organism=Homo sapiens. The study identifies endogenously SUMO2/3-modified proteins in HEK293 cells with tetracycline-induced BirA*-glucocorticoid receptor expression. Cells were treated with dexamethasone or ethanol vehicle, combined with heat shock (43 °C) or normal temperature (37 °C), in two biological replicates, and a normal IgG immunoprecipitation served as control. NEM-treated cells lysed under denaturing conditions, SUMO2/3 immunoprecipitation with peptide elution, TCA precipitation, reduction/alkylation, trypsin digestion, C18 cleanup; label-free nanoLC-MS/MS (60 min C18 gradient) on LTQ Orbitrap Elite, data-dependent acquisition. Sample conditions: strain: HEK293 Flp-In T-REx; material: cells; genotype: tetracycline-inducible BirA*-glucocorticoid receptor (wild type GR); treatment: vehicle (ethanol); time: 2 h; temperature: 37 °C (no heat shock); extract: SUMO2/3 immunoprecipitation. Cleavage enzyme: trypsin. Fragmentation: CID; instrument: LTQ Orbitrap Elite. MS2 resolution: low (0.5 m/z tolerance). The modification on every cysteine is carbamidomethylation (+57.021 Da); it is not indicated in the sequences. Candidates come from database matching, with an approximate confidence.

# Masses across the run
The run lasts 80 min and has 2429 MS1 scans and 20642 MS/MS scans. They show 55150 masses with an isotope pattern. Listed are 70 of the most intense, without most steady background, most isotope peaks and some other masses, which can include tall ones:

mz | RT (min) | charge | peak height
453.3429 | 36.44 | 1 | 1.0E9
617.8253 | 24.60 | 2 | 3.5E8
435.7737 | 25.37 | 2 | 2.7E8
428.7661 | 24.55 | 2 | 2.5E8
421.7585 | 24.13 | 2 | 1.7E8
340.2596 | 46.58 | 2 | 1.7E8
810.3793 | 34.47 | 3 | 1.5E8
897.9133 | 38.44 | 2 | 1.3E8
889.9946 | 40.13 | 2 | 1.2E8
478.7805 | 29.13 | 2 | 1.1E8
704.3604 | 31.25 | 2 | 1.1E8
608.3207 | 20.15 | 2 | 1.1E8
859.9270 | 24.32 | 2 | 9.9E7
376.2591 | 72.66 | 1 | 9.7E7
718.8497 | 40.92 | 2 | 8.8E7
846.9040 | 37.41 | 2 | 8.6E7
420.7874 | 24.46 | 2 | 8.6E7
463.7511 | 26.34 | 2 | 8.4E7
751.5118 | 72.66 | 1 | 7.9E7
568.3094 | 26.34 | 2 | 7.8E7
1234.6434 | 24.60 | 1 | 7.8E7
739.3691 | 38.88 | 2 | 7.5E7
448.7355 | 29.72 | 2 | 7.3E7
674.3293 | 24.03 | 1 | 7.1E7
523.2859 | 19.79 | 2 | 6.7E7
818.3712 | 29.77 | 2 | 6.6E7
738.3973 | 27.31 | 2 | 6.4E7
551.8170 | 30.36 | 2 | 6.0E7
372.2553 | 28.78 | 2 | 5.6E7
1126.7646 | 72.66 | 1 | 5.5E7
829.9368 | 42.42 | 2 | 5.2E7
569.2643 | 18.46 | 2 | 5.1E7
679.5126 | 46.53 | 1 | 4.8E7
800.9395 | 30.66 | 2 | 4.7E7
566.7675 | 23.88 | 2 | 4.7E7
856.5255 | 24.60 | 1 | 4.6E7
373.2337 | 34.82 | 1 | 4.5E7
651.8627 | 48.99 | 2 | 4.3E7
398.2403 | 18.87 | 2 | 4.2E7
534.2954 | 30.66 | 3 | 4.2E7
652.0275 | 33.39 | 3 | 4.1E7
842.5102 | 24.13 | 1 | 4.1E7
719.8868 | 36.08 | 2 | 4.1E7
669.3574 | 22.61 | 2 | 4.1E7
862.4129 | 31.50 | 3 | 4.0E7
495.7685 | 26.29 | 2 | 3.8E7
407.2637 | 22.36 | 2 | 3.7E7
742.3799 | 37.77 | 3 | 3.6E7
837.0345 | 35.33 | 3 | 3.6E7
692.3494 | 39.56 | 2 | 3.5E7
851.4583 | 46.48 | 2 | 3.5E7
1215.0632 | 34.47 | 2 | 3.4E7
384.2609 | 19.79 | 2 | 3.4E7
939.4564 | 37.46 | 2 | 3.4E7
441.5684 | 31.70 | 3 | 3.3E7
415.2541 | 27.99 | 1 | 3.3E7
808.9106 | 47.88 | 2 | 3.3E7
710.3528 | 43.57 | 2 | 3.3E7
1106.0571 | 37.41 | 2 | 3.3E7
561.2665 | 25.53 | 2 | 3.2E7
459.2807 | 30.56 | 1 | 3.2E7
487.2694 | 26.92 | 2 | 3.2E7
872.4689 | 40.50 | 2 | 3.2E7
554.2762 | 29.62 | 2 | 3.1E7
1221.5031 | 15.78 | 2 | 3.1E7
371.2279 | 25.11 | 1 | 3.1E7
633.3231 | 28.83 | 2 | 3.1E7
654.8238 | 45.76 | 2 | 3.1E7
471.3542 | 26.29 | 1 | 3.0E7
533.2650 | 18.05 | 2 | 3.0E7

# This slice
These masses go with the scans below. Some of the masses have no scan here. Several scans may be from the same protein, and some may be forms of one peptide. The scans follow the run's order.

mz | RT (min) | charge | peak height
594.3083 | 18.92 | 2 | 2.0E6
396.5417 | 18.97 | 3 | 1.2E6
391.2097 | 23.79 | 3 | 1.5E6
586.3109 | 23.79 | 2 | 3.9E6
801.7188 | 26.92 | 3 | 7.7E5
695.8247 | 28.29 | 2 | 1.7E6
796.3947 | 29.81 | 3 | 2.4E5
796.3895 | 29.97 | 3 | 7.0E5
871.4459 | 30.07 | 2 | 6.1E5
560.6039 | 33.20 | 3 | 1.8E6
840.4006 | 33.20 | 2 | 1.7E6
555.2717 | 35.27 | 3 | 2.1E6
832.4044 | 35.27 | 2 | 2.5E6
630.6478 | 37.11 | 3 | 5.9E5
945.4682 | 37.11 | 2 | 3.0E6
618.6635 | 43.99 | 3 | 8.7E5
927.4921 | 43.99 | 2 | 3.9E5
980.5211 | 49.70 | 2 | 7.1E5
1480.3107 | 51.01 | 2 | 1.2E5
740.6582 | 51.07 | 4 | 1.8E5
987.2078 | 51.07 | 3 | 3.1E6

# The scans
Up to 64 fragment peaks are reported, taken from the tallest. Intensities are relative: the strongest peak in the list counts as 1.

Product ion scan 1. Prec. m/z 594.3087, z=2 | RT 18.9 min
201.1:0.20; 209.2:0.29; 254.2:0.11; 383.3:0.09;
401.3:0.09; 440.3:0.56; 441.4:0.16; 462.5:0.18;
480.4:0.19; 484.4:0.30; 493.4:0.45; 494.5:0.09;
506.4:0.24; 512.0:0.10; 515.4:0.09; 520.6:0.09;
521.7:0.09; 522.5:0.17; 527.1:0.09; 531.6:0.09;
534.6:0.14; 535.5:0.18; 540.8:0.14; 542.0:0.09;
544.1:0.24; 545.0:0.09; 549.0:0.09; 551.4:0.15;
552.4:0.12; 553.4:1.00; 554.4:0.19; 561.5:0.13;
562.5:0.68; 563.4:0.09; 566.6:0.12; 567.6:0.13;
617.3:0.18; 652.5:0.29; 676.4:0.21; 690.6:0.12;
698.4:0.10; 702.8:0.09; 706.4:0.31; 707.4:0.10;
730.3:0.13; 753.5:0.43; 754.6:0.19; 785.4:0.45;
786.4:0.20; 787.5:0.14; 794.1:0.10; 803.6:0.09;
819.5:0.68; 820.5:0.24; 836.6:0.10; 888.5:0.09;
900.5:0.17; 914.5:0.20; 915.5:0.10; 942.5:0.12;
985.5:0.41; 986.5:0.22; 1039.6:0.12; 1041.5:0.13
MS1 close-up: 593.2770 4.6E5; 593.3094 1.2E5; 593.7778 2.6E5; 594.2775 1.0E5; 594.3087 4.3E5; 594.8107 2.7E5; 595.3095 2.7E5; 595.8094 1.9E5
Annotated peaks: y_3 +HVK at 383.3 | y_4 +G at 440.3 | y_5 +L at 553.4 | y_6 +V at 652.5 | y_7 +T at 753.5 | y_8 +M[Oxidation] at 900.5 | y_9 2+ +E at 515.4 | y_10 2+ +G at 544.1 | b_9 at 942.5 | b_10 +V at 1041.5 | b_6-H2O at 617.3 | y_4 isotope at 441.4 | y_5 isotope at 554.4 | y_7 isotope at 754.6
Possible sequences: {"TGEM[Oxidation]TVLGHVK": "very strong, 99%"}

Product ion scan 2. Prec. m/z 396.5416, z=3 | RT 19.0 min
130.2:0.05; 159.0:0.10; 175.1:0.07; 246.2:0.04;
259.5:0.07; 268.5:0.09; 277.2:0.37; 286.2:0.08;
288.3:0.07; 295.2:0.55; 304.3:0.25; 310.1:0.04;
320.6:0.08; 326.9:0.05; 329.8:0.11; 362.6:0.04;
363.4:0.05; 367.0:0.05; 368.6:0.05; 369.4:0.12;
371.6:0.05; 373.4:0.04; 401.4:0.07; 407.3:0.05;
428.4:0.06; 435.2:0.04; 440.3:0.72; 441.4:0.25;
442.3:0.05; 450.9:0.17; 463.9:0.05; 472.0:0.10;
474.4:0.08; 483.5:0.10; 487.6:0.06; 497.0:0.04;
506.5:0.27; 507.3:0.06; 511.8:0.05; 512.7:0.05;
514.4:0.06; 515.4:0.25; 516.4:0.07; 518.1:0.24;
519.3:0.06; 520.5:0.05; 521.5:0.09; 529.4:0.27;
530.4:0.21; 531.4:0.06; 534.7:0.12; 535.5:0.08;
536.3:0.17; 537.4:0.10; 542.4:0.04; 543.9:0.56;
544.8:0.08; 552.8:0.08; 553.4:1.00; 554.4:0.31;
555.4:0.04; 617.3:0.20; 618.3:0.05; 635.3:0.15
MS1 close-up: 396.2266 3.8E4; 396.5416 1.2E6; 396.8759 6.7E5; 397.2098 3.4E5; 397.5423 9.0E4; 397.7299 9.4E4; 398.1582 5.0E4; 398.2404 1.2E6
Same neutral mass as scan 1, in a different charge state and at about the same time. Shared peaks include that scan's y_4, y_5, y_9 2+ and y_10 2+.
Annotated peaks: y_2 +VK at 246.2 | y_4 +GH at 440.3 | y_5 +L at 553.4 | y_5 2+ at 277.2 | y_8 2+ +M[Oxidation]TV at 450.9 | y_9 2+ +E at 515.4 | y_10 2+ +G at 543.9 | b_2 +TG at 159.0 | b_3 +E at 288.3 | b_4 +M[Oxidation] at 435.2 | b_5 +T at 536.3 | b_6 +V at 635.3 | b_9 2+ +LGH at 472.0 | b_10 2+ +V at 521.5 | y_9-H2O 2+ at 506.5 | b_6-H2O at 617.3 | y_4 isotope at 441.4 | y_5 isotope at 554.4 | b_6-H2O isotope at 618.3
Possible sequences: {"TGEM[Oxidation]TVLGHVK": "very strong, 99%"}

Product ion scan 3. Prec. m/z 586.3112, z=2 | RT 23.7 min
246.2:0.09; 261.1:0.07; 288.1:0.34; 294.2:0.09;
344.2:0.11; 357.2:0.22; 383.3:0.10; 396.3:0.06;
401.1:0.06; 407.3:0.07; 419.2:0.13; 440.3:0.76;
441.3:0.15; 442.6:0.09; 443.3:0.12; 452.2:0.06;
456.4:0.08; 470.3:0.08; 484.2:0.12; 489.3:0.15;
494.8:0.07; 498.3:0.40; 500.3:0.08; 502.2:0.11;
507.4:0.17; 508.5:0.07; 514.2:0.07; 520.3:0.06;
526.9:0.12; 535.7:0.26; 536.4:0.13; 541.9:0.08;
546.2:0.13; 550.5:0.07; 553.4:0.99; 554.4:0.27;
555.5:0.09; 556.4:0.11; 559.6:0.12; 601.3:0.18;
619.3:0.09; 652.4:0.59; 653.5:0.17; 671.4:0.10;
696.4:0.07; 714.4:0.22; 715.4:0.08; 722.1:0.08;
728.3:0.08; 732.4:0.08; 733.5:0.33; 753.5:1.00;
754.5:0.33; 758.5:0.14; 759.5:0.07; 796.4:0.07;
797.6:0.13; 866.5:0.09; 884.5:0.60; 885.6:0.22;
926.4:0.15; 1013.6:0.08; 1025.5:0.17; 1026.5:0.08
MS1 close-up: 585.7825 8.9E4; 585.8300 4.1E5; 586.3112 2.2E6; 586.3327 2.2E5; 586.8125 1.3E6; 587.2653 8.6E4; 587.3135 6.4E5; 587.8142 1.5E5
Against scan 1, the neutral mass is about 16.00 Da lighter. Shared peaks include that scan's y_3, y_4, y_5, y_6 and y_7. Shifted by that mass, divided by the ion's charge: that scan's b_9 to 926.4, b_10 to 1025.5, y_8 to 884.5, y_9 2+ to 507.4.
Annotated peaks: y_2 +VK at 246.2 | y_3 +H at 383.3 | y_4 +G at 440.3 | y_5 +L at 553.4 | y_6 +V at 652.4 | y_7 +T at 753.5 | y_8 +M at 884.5 | y_9 +E at 1013.6 | y_9 2+ at 507.4 | b_3 +TGE at 288.1 | b_4 +M at 419.2 | b_5 +T at 520.3 | b_6 +V at 619.3 | b_7 +L at 732.4 | b_9 +GH at 926.4 | b_10 +V at 1025.5 | y_8-H2O at 866.5 | b_4-H2O at 401.1 | b_5-H2O at 502.2 | b_6-H2O at 601.3 | b_7-H2O at 714.4 | y_4 isotope at 441.3 | y_5 isotope at 554.4 | y_6 isotope at 653.5 | b_7-H2O isotope at 715.4 | y_7 isotope at 754.5 | y_8 isotope at 885.6 | b_10 isotope at 1026.5
Possible sequences: {"TGEMTVLGHVK": "very strong, 99%"}

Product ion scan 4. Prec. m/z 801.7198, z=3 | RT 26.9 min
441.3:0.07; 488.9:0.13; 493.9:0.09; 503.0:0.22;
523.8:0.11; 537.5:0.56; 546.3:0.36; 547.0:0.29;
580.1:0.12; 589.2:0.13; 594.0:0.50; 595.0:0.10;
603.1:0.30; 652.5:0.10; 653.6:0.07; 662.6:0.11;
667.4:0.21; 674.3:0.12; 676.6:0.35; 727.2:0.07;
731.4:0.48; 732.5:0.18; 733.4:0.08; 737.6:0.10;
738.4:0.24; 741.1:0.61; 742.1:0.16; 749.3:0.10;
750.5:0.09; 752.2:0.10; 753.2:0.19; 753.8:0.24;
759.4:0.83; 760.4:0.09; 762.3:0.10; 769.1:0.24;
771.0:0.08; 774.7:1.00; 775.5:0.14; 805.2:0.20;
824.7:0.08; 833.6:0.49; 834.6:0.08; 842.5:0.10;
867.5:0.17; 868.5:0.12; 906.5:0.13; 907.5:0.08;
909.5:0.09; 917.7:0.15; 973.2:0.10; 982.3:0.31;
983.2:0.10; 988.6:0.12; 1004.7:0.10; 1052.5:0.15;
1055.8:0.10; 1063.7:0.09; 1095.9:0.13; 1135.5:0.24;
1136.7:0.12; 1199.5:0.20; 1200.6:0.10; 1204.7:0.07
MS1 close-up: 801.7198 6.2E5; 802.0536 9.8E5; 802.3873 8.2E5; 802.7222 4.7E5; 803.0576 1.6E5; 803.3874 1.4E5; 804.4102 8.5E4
Annotated peaks: y_3 +M[Oxidation]M[Oxidation]K at 441.3 | y_6 +PAE at 738.4 | y_9 +EQG at 1052.5 | y_10 +F at 1199.5 | y_13 2+ +HSI at 769.1 | y_19 2+ at 1095.9 | b_6 at 652.5 | b_8 +QS at 867.5 | b_9 +H at 1004.7 | b_9 2+ at 503.0 | b_10 2+ +S at 546.3 | b_11 +I at 1204.7 | b_11 2+ at 603.1 | b_12 2+ +F at 676.6 | b_13 2+ +E at 741.1 | b_14 2+ +Q at 805.2 | b_15 2+ +G at 833.6 | b_17 2+ +PA at 917.7 | b_19 2+ +EM[Oxidation] at 1055.8 | b_11-H2O 2+ at 594.0 | b_15-H2O 2+ at 824.7 | b_18 2+ or y_17 2+ at 982.3 | b_8 isotope at 868.5 | y_10 isotope at 1200.6
Possible sequences: {"GRPEVIQSHSIFEQGPAEM[Oxidation]M[Oxidation]K": "very strong, 99%"}

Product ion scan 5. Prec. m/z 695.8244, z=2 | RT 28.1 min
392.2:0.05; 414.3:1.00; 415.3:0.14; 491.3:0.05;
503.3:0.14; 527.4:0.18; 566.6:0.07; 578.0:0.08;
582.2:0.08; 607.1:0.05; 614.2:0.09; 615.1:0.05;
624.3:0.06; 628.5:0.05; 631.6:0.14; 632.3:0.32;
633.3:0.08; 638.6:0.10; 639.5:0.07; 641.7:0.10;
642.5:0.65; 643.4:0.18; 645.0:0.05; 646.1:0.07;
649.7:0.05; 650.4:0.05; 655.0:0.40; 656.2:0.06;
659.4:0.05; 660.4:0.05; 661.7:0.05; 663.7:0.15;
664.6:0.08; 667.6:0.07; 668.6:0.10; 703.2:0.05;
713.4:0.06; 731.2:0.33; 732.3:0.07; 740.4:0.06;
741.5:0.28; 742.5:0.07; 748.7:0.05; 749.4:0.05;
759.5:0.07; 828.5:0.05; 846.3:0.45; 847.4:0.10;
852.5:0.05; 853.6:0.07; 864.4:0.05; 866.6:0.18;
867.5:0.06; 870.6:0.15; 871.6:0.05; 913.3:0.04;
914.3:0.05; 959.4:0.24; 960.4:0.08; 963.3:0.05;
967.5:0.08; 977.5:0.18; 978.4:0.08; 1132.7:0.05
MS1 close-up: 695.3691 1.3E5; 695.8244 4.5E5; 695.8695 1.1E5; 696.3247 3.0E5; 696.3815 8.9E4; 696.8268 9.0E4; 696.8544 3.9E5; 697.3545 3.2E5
Annotated peaks: y_4 at 414.3 | y_5 +I at 527.4 | y_6 +D at 642.5 | y_7 +V at 741.5 | y_8 +E at 870.6 | y_10 +DM[Oxidation] at 1132.7 | y_11 2+ +E at 631.6 | b_6 at 749.4 | b_7 +D at 864.4 | b_8 +I at 977.5 | y_6-H2O at 624.3 | y_8-H2O at 852.5 | y_8-NH3 at 853.6 | b_4-H2O at 503.3 | b_5-H2O at 632.3 | b_6-H2O at 731.2 | b_7-H2O at 846.3 | b_8-H2O at 959.4 | y_4 isotope at 415.3 | b_5-H2O isotope at 633.3 | y_6 isotope at 643.4 | b_6-H2O isotope at 732.3 | y_7 isotope at 742.5 | b_7-H2O isotope at 847.4 | y_8 isotope at 871.6 | b_8-H2O isotope at 960.4 | b_8 isotope at 978.4
Possible sequences: {"EEDM[Oxidation]EVDIPAVK": "very strong, 99%"}

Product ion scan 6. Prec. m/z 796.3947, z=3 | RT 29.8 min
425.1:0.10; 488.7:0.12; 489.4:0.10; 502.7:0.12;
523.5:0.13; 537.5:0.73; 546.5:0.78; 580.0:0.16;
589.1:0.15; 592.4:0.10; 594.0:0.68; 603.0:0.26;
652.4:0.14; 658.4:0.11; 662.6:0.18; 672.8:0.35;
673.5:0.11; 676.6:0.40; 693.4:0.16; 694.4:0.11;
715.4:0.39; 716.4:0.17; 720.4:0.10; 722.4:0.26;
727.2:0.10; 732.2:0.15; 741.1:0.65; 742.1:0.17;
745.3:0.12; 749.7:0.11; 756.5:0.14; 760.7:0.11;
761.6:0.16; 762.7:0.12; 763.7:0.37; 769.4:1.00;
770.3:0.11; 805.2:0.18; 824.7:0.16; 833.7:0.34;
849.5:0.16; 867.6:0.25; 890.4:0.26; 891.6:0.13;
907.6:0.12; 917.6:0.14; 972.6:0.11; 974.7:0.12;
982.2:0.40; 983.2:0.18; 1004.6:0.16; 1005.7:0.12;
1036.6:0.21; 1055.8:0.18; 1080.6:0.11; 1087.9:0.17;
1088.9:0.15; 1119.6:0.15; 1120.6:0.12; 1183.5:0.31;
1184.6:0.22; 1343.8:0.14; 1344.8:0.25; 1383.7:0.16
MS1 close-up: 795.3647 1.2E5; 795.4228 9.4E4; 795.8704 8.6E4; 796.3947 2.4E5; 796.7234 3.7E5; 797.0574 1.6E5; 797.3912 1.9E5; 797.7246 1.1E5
Relative to scan 4, the neutral mass is about 15.98 Da lighter. Recurring here: scan 4's b_10 2+, b_11 2+, b_12 2+, b_13 2+, b_14 2+, b_15 2+, b_17 2+ and b_19 2+. Moved by the same mass, divided by the ion's charge: scan 4's y_3 to 425.1, y_6 to 722.4, y_9 to 1036.6, y_10 to 1183.5, y_19 2+ to 1087.9.
Annotated peaks: y_3 +M[Oxidation]MK at 425.1 | y_6 +PAE at 722.4 | y_8 +QG at 907.6 | y_9 +E at 1036.6 | y_10 +F at 1183.5 | y_10 2+ at 592.4 | y_12 +SI at 1383.7 | y_17 2+ at 974.7 | y_18 3+ +E at 693.4 | y_19 2+ +P at 1087.9 | b_6 at 652.4 | b_8 +QS at 867.6 | b_9 +H at 1004.6 | b_10 2+ +S at 546.5 | b_11 2+ +I at 603.0 | b_12 2+ +F at 676.6 | b_13 2+ +E at 741.1 | b_14 2+ +Q at 805.2 | b_15 2+ +G at 833.7 | b_17 2+ +PA at 917.6 | b_18 2+ +E at 982.2 | b_19 2+ +M[Oxidation] at 1055.8 | y_8-NH3 at 890.4 | b_8-H2O at 849.5 | b_11-H2O 2+ at 594.0 | b_15-H2O 2+ at 824.7 | y_8-NH3 isotope at 891.6 | b_9 isotope at 1005.7 | y_10 isotope at 1184.6
Possible sequences: {"GRPEVIQSHSIFEQGPAEM[Oxidation]MK": "weak, 50%", "GRPEVIQSHSIFEQGPAEMM[Oxidation]K": "weak, 40%"}
The site of the modification is ambiguous.

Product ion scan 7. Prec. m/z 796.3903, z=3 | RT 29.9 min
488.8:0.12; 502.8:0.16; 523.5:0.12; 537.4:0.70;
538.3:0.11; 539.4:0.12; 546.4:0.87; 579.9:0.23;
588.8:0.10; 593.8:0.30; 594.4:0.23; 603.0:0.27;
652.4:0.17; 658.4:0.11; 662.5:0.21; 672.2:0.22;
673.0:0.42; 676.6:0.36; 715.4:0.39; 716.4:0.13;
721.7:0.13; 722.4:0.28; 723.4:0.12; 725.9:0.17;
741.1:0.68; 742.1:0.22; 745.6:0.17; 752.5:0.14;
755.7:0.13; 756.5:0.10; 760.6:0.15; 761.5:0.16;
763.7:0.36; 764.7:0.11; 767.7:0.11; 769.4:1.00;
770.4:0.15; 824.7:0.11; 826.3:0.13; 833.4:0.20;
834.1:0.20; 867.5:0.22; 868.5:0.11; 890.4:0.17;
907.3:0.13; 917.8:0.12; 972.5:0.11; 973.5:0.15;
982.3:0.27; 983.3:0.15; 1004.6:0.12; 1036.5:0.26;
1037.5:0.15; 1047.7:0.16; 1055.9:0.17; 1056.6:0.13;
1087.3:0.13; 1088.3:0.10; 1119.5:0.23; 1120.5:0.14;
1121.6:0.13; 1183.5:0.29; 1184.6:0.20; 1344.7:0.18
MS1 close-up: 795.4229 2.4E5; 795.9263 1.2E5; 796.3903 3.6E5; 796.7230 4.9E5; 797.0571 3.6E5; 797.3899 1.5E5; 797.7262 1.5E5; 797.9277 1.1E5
Relative to scan 4, this peptide measures about 15.99 Da lighter. The peaks in common include that scan's b_9, b_9 2+, b_10 2+, b_11 2+, b_12 2+, b_13 2+, b_15 2+ and b_17 2+. Shifted by that mass, divided by the ion's charge: scan 4's b_19 2+ to 1047.7, y_6 to 722.4, y_9 to 1036.5, y_10 to 1183.5.
Annotated peaks: y_6 at 722.4 | y_8 +QG at 907.3 | y_9 +E at 1036.5 | y_10 +F at 1183.5 | b_5 at 539.4 | b_6 +I at 652.4 | b_8 +QS at 867.5 | b_9 +H at 1004.6 | b_9 2+ at 502.8 | b_10 2+ +S at 546.4 | b_11 2+ +I at 603.0 | b_12 2+ +F at 676.6 | b_13 2+ +E at 741.1 | b_15 2+ +QG at 833.4 | b_17 2+ +PA at 917.8 | b_18 2+ +E at 982.3 | b_19 2+ +M at 1047.7 | y_8-NH3 at 890.4 | b_10-H2O 2+ or b_14 3+ at 537.4 | y_6 isotope at 723.4 | y_9 isotope at 1037.5 | y_10 isotope at 1184.6
Possible sequences: {"GRPEVIQSHSIFEQGPAEMM[Oxidation]K": "moderate, 65%", "GRPEVIQSHSIFEQGPAEM[Oxidation]MK": "very weak, 35%"}
The site of the modification is ambiguous.

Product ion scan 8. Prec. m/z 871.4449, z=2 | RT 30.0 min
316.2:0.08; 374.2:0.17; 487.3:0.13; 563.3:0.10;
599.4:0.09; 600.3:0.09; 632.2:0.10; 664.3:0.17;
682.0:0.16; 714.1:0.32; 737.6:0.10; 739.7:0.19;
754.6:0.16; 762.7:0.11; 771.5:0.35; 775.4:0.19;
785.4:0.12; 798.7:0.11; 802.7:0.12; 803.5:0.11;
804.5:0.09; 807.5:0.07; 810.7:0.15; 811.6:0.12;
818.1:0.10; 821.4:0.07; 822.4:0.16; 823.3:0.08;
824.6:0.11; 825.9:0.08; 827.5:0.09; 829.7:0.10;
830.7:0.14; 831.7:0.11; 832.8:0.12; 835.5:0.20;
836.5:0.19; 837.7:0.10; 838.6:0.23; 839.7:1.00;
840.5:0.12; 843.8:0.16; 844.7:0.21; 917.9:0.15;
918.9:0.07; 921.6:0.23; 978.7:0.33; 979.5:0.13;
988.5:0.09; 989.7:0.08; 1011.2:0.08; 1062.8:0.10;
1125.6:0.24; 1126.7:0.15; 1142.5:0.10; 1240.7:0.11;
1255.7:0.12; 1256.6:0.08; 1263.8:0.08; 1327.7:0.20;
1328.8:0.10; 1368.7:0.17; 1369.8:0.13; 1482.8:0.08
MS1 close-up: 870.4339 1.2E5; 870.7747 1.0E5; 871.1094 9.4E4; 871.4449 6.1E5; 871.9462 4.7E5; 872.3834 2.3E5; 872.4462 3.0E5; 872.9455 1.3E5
Annotated peaks: y_3 +NIK at 374.2 | y_4 +I at 487.3 | y_6 +HI at 737.6 | y_7 +S at 824.6 | y_8 +P at 921.6 | y_9 +G at 978.7 | y_10 +M[Oxidation] at 1125.6 | y_10 2+ at 563.3 | y_11 +D at 1240.7 | y_12 +S at 1327.7 | y_13 2+ +V at 714.1 | y_14 2+ +D at 771.5 | b_3 +TVD at 316.2 | b_8 at 821.4 | b_11 +PSH at 1142.5 | b_12 +I at 1255.7 | b_13 +I at 1368.7 | b_14 +N at 1482.8 | y_7-NH3 at 807.5 | b_6-H2O at 599.4 | y_9 isotope at 979.5 | y_10 isotope at 1126.7 | b_12 isotope at 1256.6 | y_12 isotope at 1328.8 | b_13 isotope at 1369.8
Possible sequences: {"TVDVSDM[Oxidation]GPSHIINIK": "very strong, 99%"}

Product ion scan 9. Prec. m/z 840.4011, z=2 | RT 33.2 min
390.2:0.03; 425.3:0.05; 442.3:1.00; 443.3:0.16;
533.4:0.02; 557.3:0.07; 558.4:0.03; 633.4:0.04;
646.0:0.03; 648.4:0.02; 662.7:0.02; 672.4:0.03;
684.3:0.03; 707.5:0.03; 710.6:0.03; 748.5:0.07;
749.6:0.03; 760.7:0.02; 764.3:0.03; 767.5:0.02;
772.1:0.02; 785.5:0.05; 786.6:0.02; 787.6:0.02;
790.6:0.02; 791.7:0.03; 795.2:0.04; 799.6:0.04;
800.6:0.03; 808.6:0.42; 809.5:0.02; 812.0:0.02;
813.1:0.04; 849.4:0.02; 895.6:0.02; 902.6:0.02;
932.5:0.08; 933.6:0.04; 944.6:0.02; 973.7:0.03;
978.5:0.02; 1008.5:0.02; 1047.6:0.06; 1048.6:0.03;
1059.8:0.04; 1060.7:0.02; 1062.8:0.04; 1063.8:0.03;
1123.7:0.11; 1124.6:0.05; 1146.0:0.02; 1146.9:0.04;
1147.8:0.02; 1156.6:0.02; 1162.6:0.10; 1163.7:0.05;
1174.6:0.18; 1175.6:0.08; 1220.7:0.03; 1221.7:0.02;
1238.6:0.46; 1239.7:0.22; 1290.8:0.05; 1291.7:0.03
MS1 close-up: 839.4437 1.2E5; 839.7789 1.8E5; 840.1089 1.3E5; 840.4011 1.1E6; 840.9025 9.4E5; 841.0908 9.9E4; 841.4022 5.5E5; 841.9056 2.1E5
Annotated peaks: y_4 at 442.3 | y_5 +D at 557.3 | y_6 +D at 672.4 | y_7 +L at 785.5 | y_8 +F at 932.5 | y_9 +D at 1047.6 | y_10 +D at 1162.6 | y_11 +K at 1290.8 | y_11 2+ at 646.0 | b_3 +M[Oxidation]LE at 390.2 | b_5 +KD at 633.4 | b_6 +D at 748.5 | b_8 +FL at 1008.5 | b_9 +D at 1123.7 | b_10 +D at 1238.6 | y_4-NH3 at 425.3 | y_4 isotope at 443.3 | y_5 isotope at 558.4 | b_6 isotope at 749.6 | y_7 isotope at 786.6 | y_8 isotope at 933.6 | y_9 isotope at 1048.6 | b_9 isotope at 1124.6 | y_10 isotope at 1163.7 | b_10 isotope at 1239.7 | y_11 isotope at 1291.7
Possible sequences: {"M[Oxidation]LEKDDFLDDPGLR": "very strong, 99%"}

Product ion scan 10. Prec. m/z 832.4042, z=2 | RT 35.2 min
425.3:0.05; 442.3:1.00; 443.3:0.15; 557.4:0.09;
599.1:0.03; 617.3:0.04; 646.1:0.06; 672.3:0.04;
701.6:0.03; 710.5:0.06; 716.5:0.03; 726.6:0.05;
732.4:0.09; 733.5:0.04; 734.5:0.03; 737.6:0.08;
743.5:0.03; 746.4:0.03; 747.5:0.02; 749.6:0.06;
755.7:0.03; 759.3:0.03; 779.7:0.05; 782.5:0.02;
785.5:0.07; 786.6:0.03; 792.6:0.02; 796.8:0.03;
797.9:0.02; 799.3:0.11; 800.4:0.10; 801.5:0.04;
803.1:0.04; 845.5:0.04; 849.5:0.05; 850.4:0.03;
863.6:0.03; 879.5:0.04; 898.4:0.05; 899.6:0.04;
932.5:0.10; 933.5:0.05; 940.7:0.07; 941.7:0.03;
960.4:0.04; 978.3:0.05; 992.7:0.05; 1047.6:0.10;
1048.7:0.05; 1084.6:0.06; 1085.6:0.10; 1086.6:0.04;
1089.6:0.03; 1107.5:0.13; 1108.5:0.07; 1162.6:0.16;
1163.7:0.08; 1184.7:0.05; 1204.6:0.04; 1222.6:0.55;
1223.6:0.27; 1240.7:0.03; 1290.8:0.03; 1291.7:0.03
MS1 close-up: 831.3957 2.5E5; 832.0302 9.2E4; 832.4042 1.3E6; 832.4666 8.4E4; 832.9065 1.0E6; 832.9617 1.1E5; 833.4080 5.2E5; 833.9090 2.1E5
Relative to scan 9, this peptide measures about 15.99 Da lighter. Recurring here: scan 9's y_4, y_5, y_7, y_8, y_9, y_10 and y_11. Moved by the same mass: scan 9's b_5 to 617.3, b_6 to 732.4, b_9 to 1107.5, b_10 to 1222.6.
Annotated peaks: y_4 at 442.3 | y_5 +D at 557.4 | y_7 +LD at 785.5 | y_8 +F at 932.5 | y_9 +D at 1047.6 | y_10 +D at 1162.6 | y_11 +K at 1290.8 | b_5 at 617.3 | b_6 +D at 732.4 | b_7 +F at 879.5 | b_9 +LD at 1107.5 | b_10 +D at 1222.6 | y_4-NH3 at 425.3 | b_9-H2O at 1089.6 | b_10-H2O at 1204.6 | y_4 isotope at 443.3 | b_6 isotope at 733.5 | y_7 isotope at 786.6 | y_8 isotope at 933.5 | y_9 isotope at 1048.7 | b_9 isotope at 1108.5 | y_10 isotope at 1163.7 | b_10 isotope at 1223.6 | y_11 isotope at 1291.7
Possible sequences: {"MLEKDDFLDDPGLR": "very strong, 99%"}

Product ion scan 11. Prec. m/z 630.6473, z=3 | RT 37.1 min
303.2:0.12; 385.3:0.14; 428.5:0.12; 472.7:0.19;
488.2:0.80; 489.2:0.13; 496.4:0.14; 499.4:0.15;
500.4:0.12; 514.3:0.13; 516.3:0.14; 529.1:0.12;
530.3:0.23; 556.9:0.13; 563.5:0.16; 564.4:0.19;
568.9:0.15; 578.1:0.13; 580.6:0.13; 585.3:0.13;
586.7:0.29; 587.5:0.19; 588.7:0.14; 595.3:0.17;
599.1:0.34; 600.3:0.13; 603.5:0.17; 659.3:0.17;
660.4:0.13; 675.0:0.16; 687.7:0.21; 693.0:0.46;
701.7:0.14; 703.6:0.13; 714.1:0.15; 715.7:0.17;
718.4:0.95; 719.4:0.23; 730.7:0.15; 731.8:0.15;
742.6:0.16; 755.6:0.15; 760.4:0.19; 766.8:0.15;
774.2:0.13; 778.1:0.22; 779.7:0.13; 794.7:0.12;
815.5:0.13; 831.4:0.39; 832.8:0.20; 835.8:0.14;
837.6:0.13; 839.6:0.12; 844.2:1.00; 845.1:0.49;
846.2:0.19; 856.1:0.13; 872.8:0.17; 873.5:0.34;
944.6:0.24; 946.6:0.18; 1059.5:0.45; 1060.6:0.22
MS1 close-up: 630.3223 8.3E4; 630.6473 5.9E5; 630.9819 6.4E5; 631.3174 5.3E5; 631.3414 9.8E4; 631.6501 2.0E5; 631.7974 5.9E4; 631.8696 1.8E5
Annotated peaks: y_3 +VGK at 303.2 | y_5 +GQ at 488.2 | y_7 +TE at 718.4 | y_8 +L at 831.4 | y_9 +D at 946.6 | b_5 at 499.4 | b_6 +C at 659.3 | b_7 +T at 760.4 | b_8 +L at 873.5 | b_9 +A at 944.6 | b_9 2+ at 472.7 | b_10 +D at 1059.5 | b_10 2+ at 530.3 | b_14 2+ at 730.7 | b_15 2+ +Q at 794.7 | b_16 2+ +V at 844.2 | b_17 2+ +G at 872.8 | b_13-H2O 2+ at 693.0 | y_5 isotope at 489.2 | y_7 isotope at 719.4 | b_10 isotope at 1060.6
Possible sequences: {"LAENACTLADLTEGQVGK": "very strong, 99%"}

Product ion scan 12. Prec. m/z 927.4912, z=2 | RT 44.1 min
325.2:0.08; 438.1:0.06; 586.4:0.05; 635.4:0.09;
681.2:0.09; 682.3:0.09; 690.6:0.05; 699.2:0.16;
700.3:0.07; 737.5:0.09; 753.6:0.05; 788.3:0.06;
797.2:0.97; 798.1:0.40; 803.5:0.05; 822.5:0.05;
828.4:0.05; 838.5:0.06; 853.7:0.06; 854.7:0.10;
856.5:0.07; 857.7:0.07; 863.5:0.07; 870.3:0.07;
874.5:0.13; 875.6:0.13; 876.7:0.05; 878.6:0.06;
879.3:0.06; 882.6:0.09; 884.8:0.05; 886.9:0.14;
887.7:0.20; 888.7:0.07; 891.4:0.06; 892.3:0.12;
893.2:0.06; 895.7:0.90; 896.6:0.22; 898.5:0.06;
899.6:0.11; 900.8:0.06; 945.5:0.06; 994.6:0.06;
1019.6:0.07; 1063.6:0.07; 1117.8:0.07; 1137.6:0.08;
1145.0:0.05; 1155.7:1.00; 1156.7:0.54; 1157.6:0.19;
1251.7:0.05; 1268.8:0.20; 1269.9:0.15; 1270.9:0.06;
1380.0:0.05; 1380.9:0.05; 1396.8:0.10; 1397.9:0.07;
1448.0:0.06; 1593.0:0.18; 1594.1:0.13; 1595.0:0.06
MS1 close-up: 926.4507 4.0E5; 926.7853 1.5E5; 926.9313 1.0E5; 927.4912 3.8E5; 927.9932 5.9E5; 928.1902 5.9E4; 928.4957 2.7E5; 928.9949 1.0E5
Annotated peaks: y_6 at 737.5 | y_7 +H at 874.5 | y_8 +A at 945.5 | y_10 +PL at 1155.7 | y_11 +L at 1268.8 | y_12 +Q at 1396.8 | y_14 +PV at 1593.0 | y_14 2+ at 797.2 | b_5 at 586.4 | b_10 at 1117.8 | b_15 2+ at 854.7 | y_7-H2O at 856.5 | y_10-H2O at 1137.6 | y_11-NH3 at 1251.7 | b_6-NH3 at 682.3 | b_8-H2O at 891.4 | y_12 2+ or b_6 at 699.2 | y_10 isotope at 1156.7 | y_11 isotope at 1269.9 | y_12 isotope at 1397.9 | y_14 isotope at 1594.1
Possible sequences: {"NM[Oxidation]PVQLPLAHSGWLFK": "very strong, 99%"}

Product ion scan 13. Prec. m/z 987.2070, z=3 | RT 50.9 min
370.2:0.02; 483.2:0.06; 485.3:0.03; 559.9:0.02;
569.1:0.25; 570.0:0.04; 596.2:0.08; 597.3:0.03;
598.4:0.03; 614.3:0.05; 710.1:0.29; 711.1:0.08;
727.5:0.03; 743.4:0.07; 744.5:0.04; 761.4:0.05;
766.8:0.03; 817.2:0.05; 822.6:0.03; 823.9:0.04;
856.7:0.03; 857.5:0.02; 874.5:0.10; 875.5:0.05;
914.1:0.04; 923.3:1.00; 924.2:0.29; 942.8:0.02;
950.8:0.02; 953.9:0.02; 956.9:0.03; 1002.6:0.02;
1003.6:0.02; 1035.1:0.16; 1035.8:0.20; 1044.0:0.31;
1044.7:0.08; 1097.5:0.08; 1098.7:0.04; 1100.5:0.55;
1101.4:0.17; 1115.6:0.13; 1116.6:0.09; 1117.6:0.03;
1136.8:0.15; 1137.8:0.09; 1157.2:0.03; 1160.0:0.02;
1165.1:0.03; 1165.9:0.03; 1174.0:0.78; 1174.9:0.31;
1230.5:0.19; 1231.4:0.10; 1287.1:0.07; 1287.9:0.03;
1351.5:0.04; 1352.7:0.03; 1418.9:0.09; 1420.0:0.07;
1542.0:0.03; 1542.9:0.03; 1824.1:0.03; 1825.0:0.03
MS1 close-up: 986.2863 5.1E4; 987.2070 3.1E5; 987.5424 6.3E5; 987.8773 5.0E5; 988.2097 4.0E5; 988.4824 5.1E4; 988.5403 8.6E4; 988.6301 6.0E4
Annotated peaks: y_4 at 485.3 | y_5 +I at 598.4 | y_8 +TQD at 942.8 | y_10 +PP at 1136.8 | y_10 2+ at 569.1 | y_13 +PGQ at 1418.9 | y_13 2+ at 710.1 | y_14 2+ +L at 766.8 | y_15 2+ +T at 817.2 | y_17 2+ +PD at 923.3 | y_19 2+ +QL at 1044.0 | y_20 2+ +L at 1100.5 | y_21 2+ +F at 1174.0 | y_22 2+ +L at 1230.5 | y_23 2+ +L at 1287.1 | y_24 2+ +E at 1351.5 | b_5 at 614.3 | b_6 +F at 761.4 | b_8 +LQ at 1002.6 | b_9 +L at 1115.6 | b_13 at 1542.0 | b_16 +PGQ at 1824.1 | y_17-H2O 2+ at 914.1 | b_3-H2O at 370.2 | b_4-H2O at 483.2 | b_6-H2O at 743.4 | b_7 or y_16 2+ at 874.5 | y_19-H2O 2+ or y_19-NH3 2+ at 1035.1 | b_6-H2O isotope at 744.5 | b_9 isotope at 1116.6 | y_10 isotope at 1137.8 | y_13 isotope at 1420.0 | b_13 isotope at 1542.9 | b_16 isotope at 1825.0
Possible sequences: {"EEELLFLQLPDTLPGQPPTQDIKPIK": "very strong, 99%"}

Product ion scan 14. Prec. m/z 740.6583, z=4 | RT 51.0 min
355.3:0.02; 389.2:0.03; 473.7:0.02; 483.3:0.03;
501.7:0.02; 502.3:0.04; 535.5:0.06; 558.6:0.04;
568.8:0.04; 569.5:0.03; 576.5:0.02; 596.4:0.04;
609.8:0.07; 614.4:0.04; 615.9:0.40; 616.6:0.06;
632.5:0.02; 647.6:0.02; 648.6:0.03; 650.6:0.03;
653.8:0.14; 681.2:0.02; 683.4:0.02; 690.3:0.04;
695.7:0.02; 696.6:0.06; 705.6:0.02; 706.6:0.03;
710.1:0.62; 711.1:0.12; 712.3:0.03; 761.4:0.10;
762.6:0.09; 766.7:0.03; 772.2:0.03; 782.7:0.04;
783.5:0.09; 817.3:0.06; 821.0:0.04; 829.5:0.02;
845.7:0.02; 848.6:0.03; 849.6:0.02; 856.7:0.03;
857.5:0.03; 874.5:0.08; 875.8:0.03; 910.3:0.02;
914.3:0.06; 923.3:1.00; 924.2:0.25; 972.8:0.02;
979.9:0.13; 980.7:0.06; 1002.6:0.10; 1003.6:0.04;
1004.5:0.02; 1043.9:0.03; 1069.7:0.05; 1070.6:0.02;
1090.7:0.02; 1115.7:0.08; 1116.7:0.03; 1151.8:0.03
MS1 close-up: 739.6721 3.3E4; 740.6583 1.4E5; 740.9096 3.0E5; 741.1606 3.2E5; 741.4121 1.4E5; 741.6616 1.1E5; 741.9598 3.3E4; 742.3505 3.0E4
Same neutral mass as scan 13, at another charge and at about the same time. The peaks in common include that scan's b_5, b_6, b_8, b_9, y_13 2+ and y_17 2+.
Annotated peaks: y_13 2+ at 710.1 | y_17 2+ at 923.3 | y_17 3+ at 615.9 | y_18 2+ +L at 979.9 | y_18 3+ at 653.8 | b_5 at 614.4 | b_6 +F at 761.4 | b_8 +LQ at 1002.6 | b_9 +L at 1115.7 | b_4-H2O at 483.3 | b_7 or y_16 2+ at 874.5 | b_8 isotope at 1003.6 | b_9 isotope at 1116.7
Possible sequences: {"EEELLFLQLPDTLPGQPPTQDIKPIK": "strong, 90%"}

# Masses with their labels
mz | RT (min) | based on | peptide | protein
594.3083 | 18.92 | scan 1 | TGEM[Oxidation]TVLGHVK | POLR3D
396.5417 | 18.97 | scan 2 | TGEM[Oxidation]TVLGHVK | POLR3D
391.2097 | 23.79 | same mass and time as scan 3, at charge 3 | TGEMTVLGHVK | POLR3D
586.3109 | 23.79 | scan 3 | TGEMTVLGHVK | POLR3D
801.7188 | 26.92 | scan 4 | GRPEVIQSHSIFEQGPAEM[Oxidation]M[Oxidation]K | POLR3D
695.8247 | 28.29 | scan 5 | EEDM[Oxidation]EVDIPAVK | POLR3D
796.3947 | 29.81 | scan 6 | GRPEVIQSHSIFEQGPAEM[Oxidation]MK (site uncertain) | POLR3D
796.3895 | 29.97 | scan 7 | GRPEVIQSHSIFEQGPAEMM[Oxidation]K (site uncertain) | POLR3D
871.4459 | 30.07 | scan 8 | TVDVSDM[Oxidation]GPSHIINIK | POLR3D
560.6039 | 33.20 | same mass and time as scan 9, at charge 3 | M[Oxidation]LEKDDFLDDPGLR | POLR3D
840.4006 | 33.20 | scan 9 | M[Oxidation]LEKDDFLDDPGLR | POLR3D
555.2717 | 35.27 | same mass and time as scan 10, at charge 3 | MLEKDDFLDDPGLR | POLR3D
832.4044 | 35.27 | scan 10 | MLEKDDFLDDPGLR | POLR3D
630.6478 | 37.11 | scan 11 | LAENACTLADLTEGQVGK | POLR3D
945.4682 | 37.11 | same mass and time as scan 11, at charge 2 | LAENACTLADLTEGQVGK | POLR3D
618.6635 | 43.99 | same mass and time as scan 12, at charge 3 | NM[Oxidation]PVQLPLAHSGWLFK | POLR3D
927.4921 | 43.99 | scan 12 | NM[Oxidation]PVQLPLAHSGWLFK | POLR3D
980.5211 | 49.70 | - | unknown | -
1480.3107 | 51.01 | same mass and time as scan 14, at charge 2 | EEELLFLQLPDTLPGQPPTQDIKPIK | POLR3D
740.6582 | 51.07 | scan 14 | EEELLFLQLPDTLPGQPPTQDIKPIK | POLR3D
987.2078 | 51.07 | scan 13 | EEELLFLQLPDTLPGQPPTQDIKPIK | POLR3D

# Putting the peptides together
- Scans 1, 2, 3, 4, 5, 6, 7, 8, 9, 10, 11, 12, 13 and 14: 8 peptides of DNA-directed RNA polymerase III subunit RPC4 (POLR3D, P05423). These scans cover residues 98-118, 126-141, 157-170, 175-190, 207-218, 263-288, 311-328 and 370-380 of its 398 residues.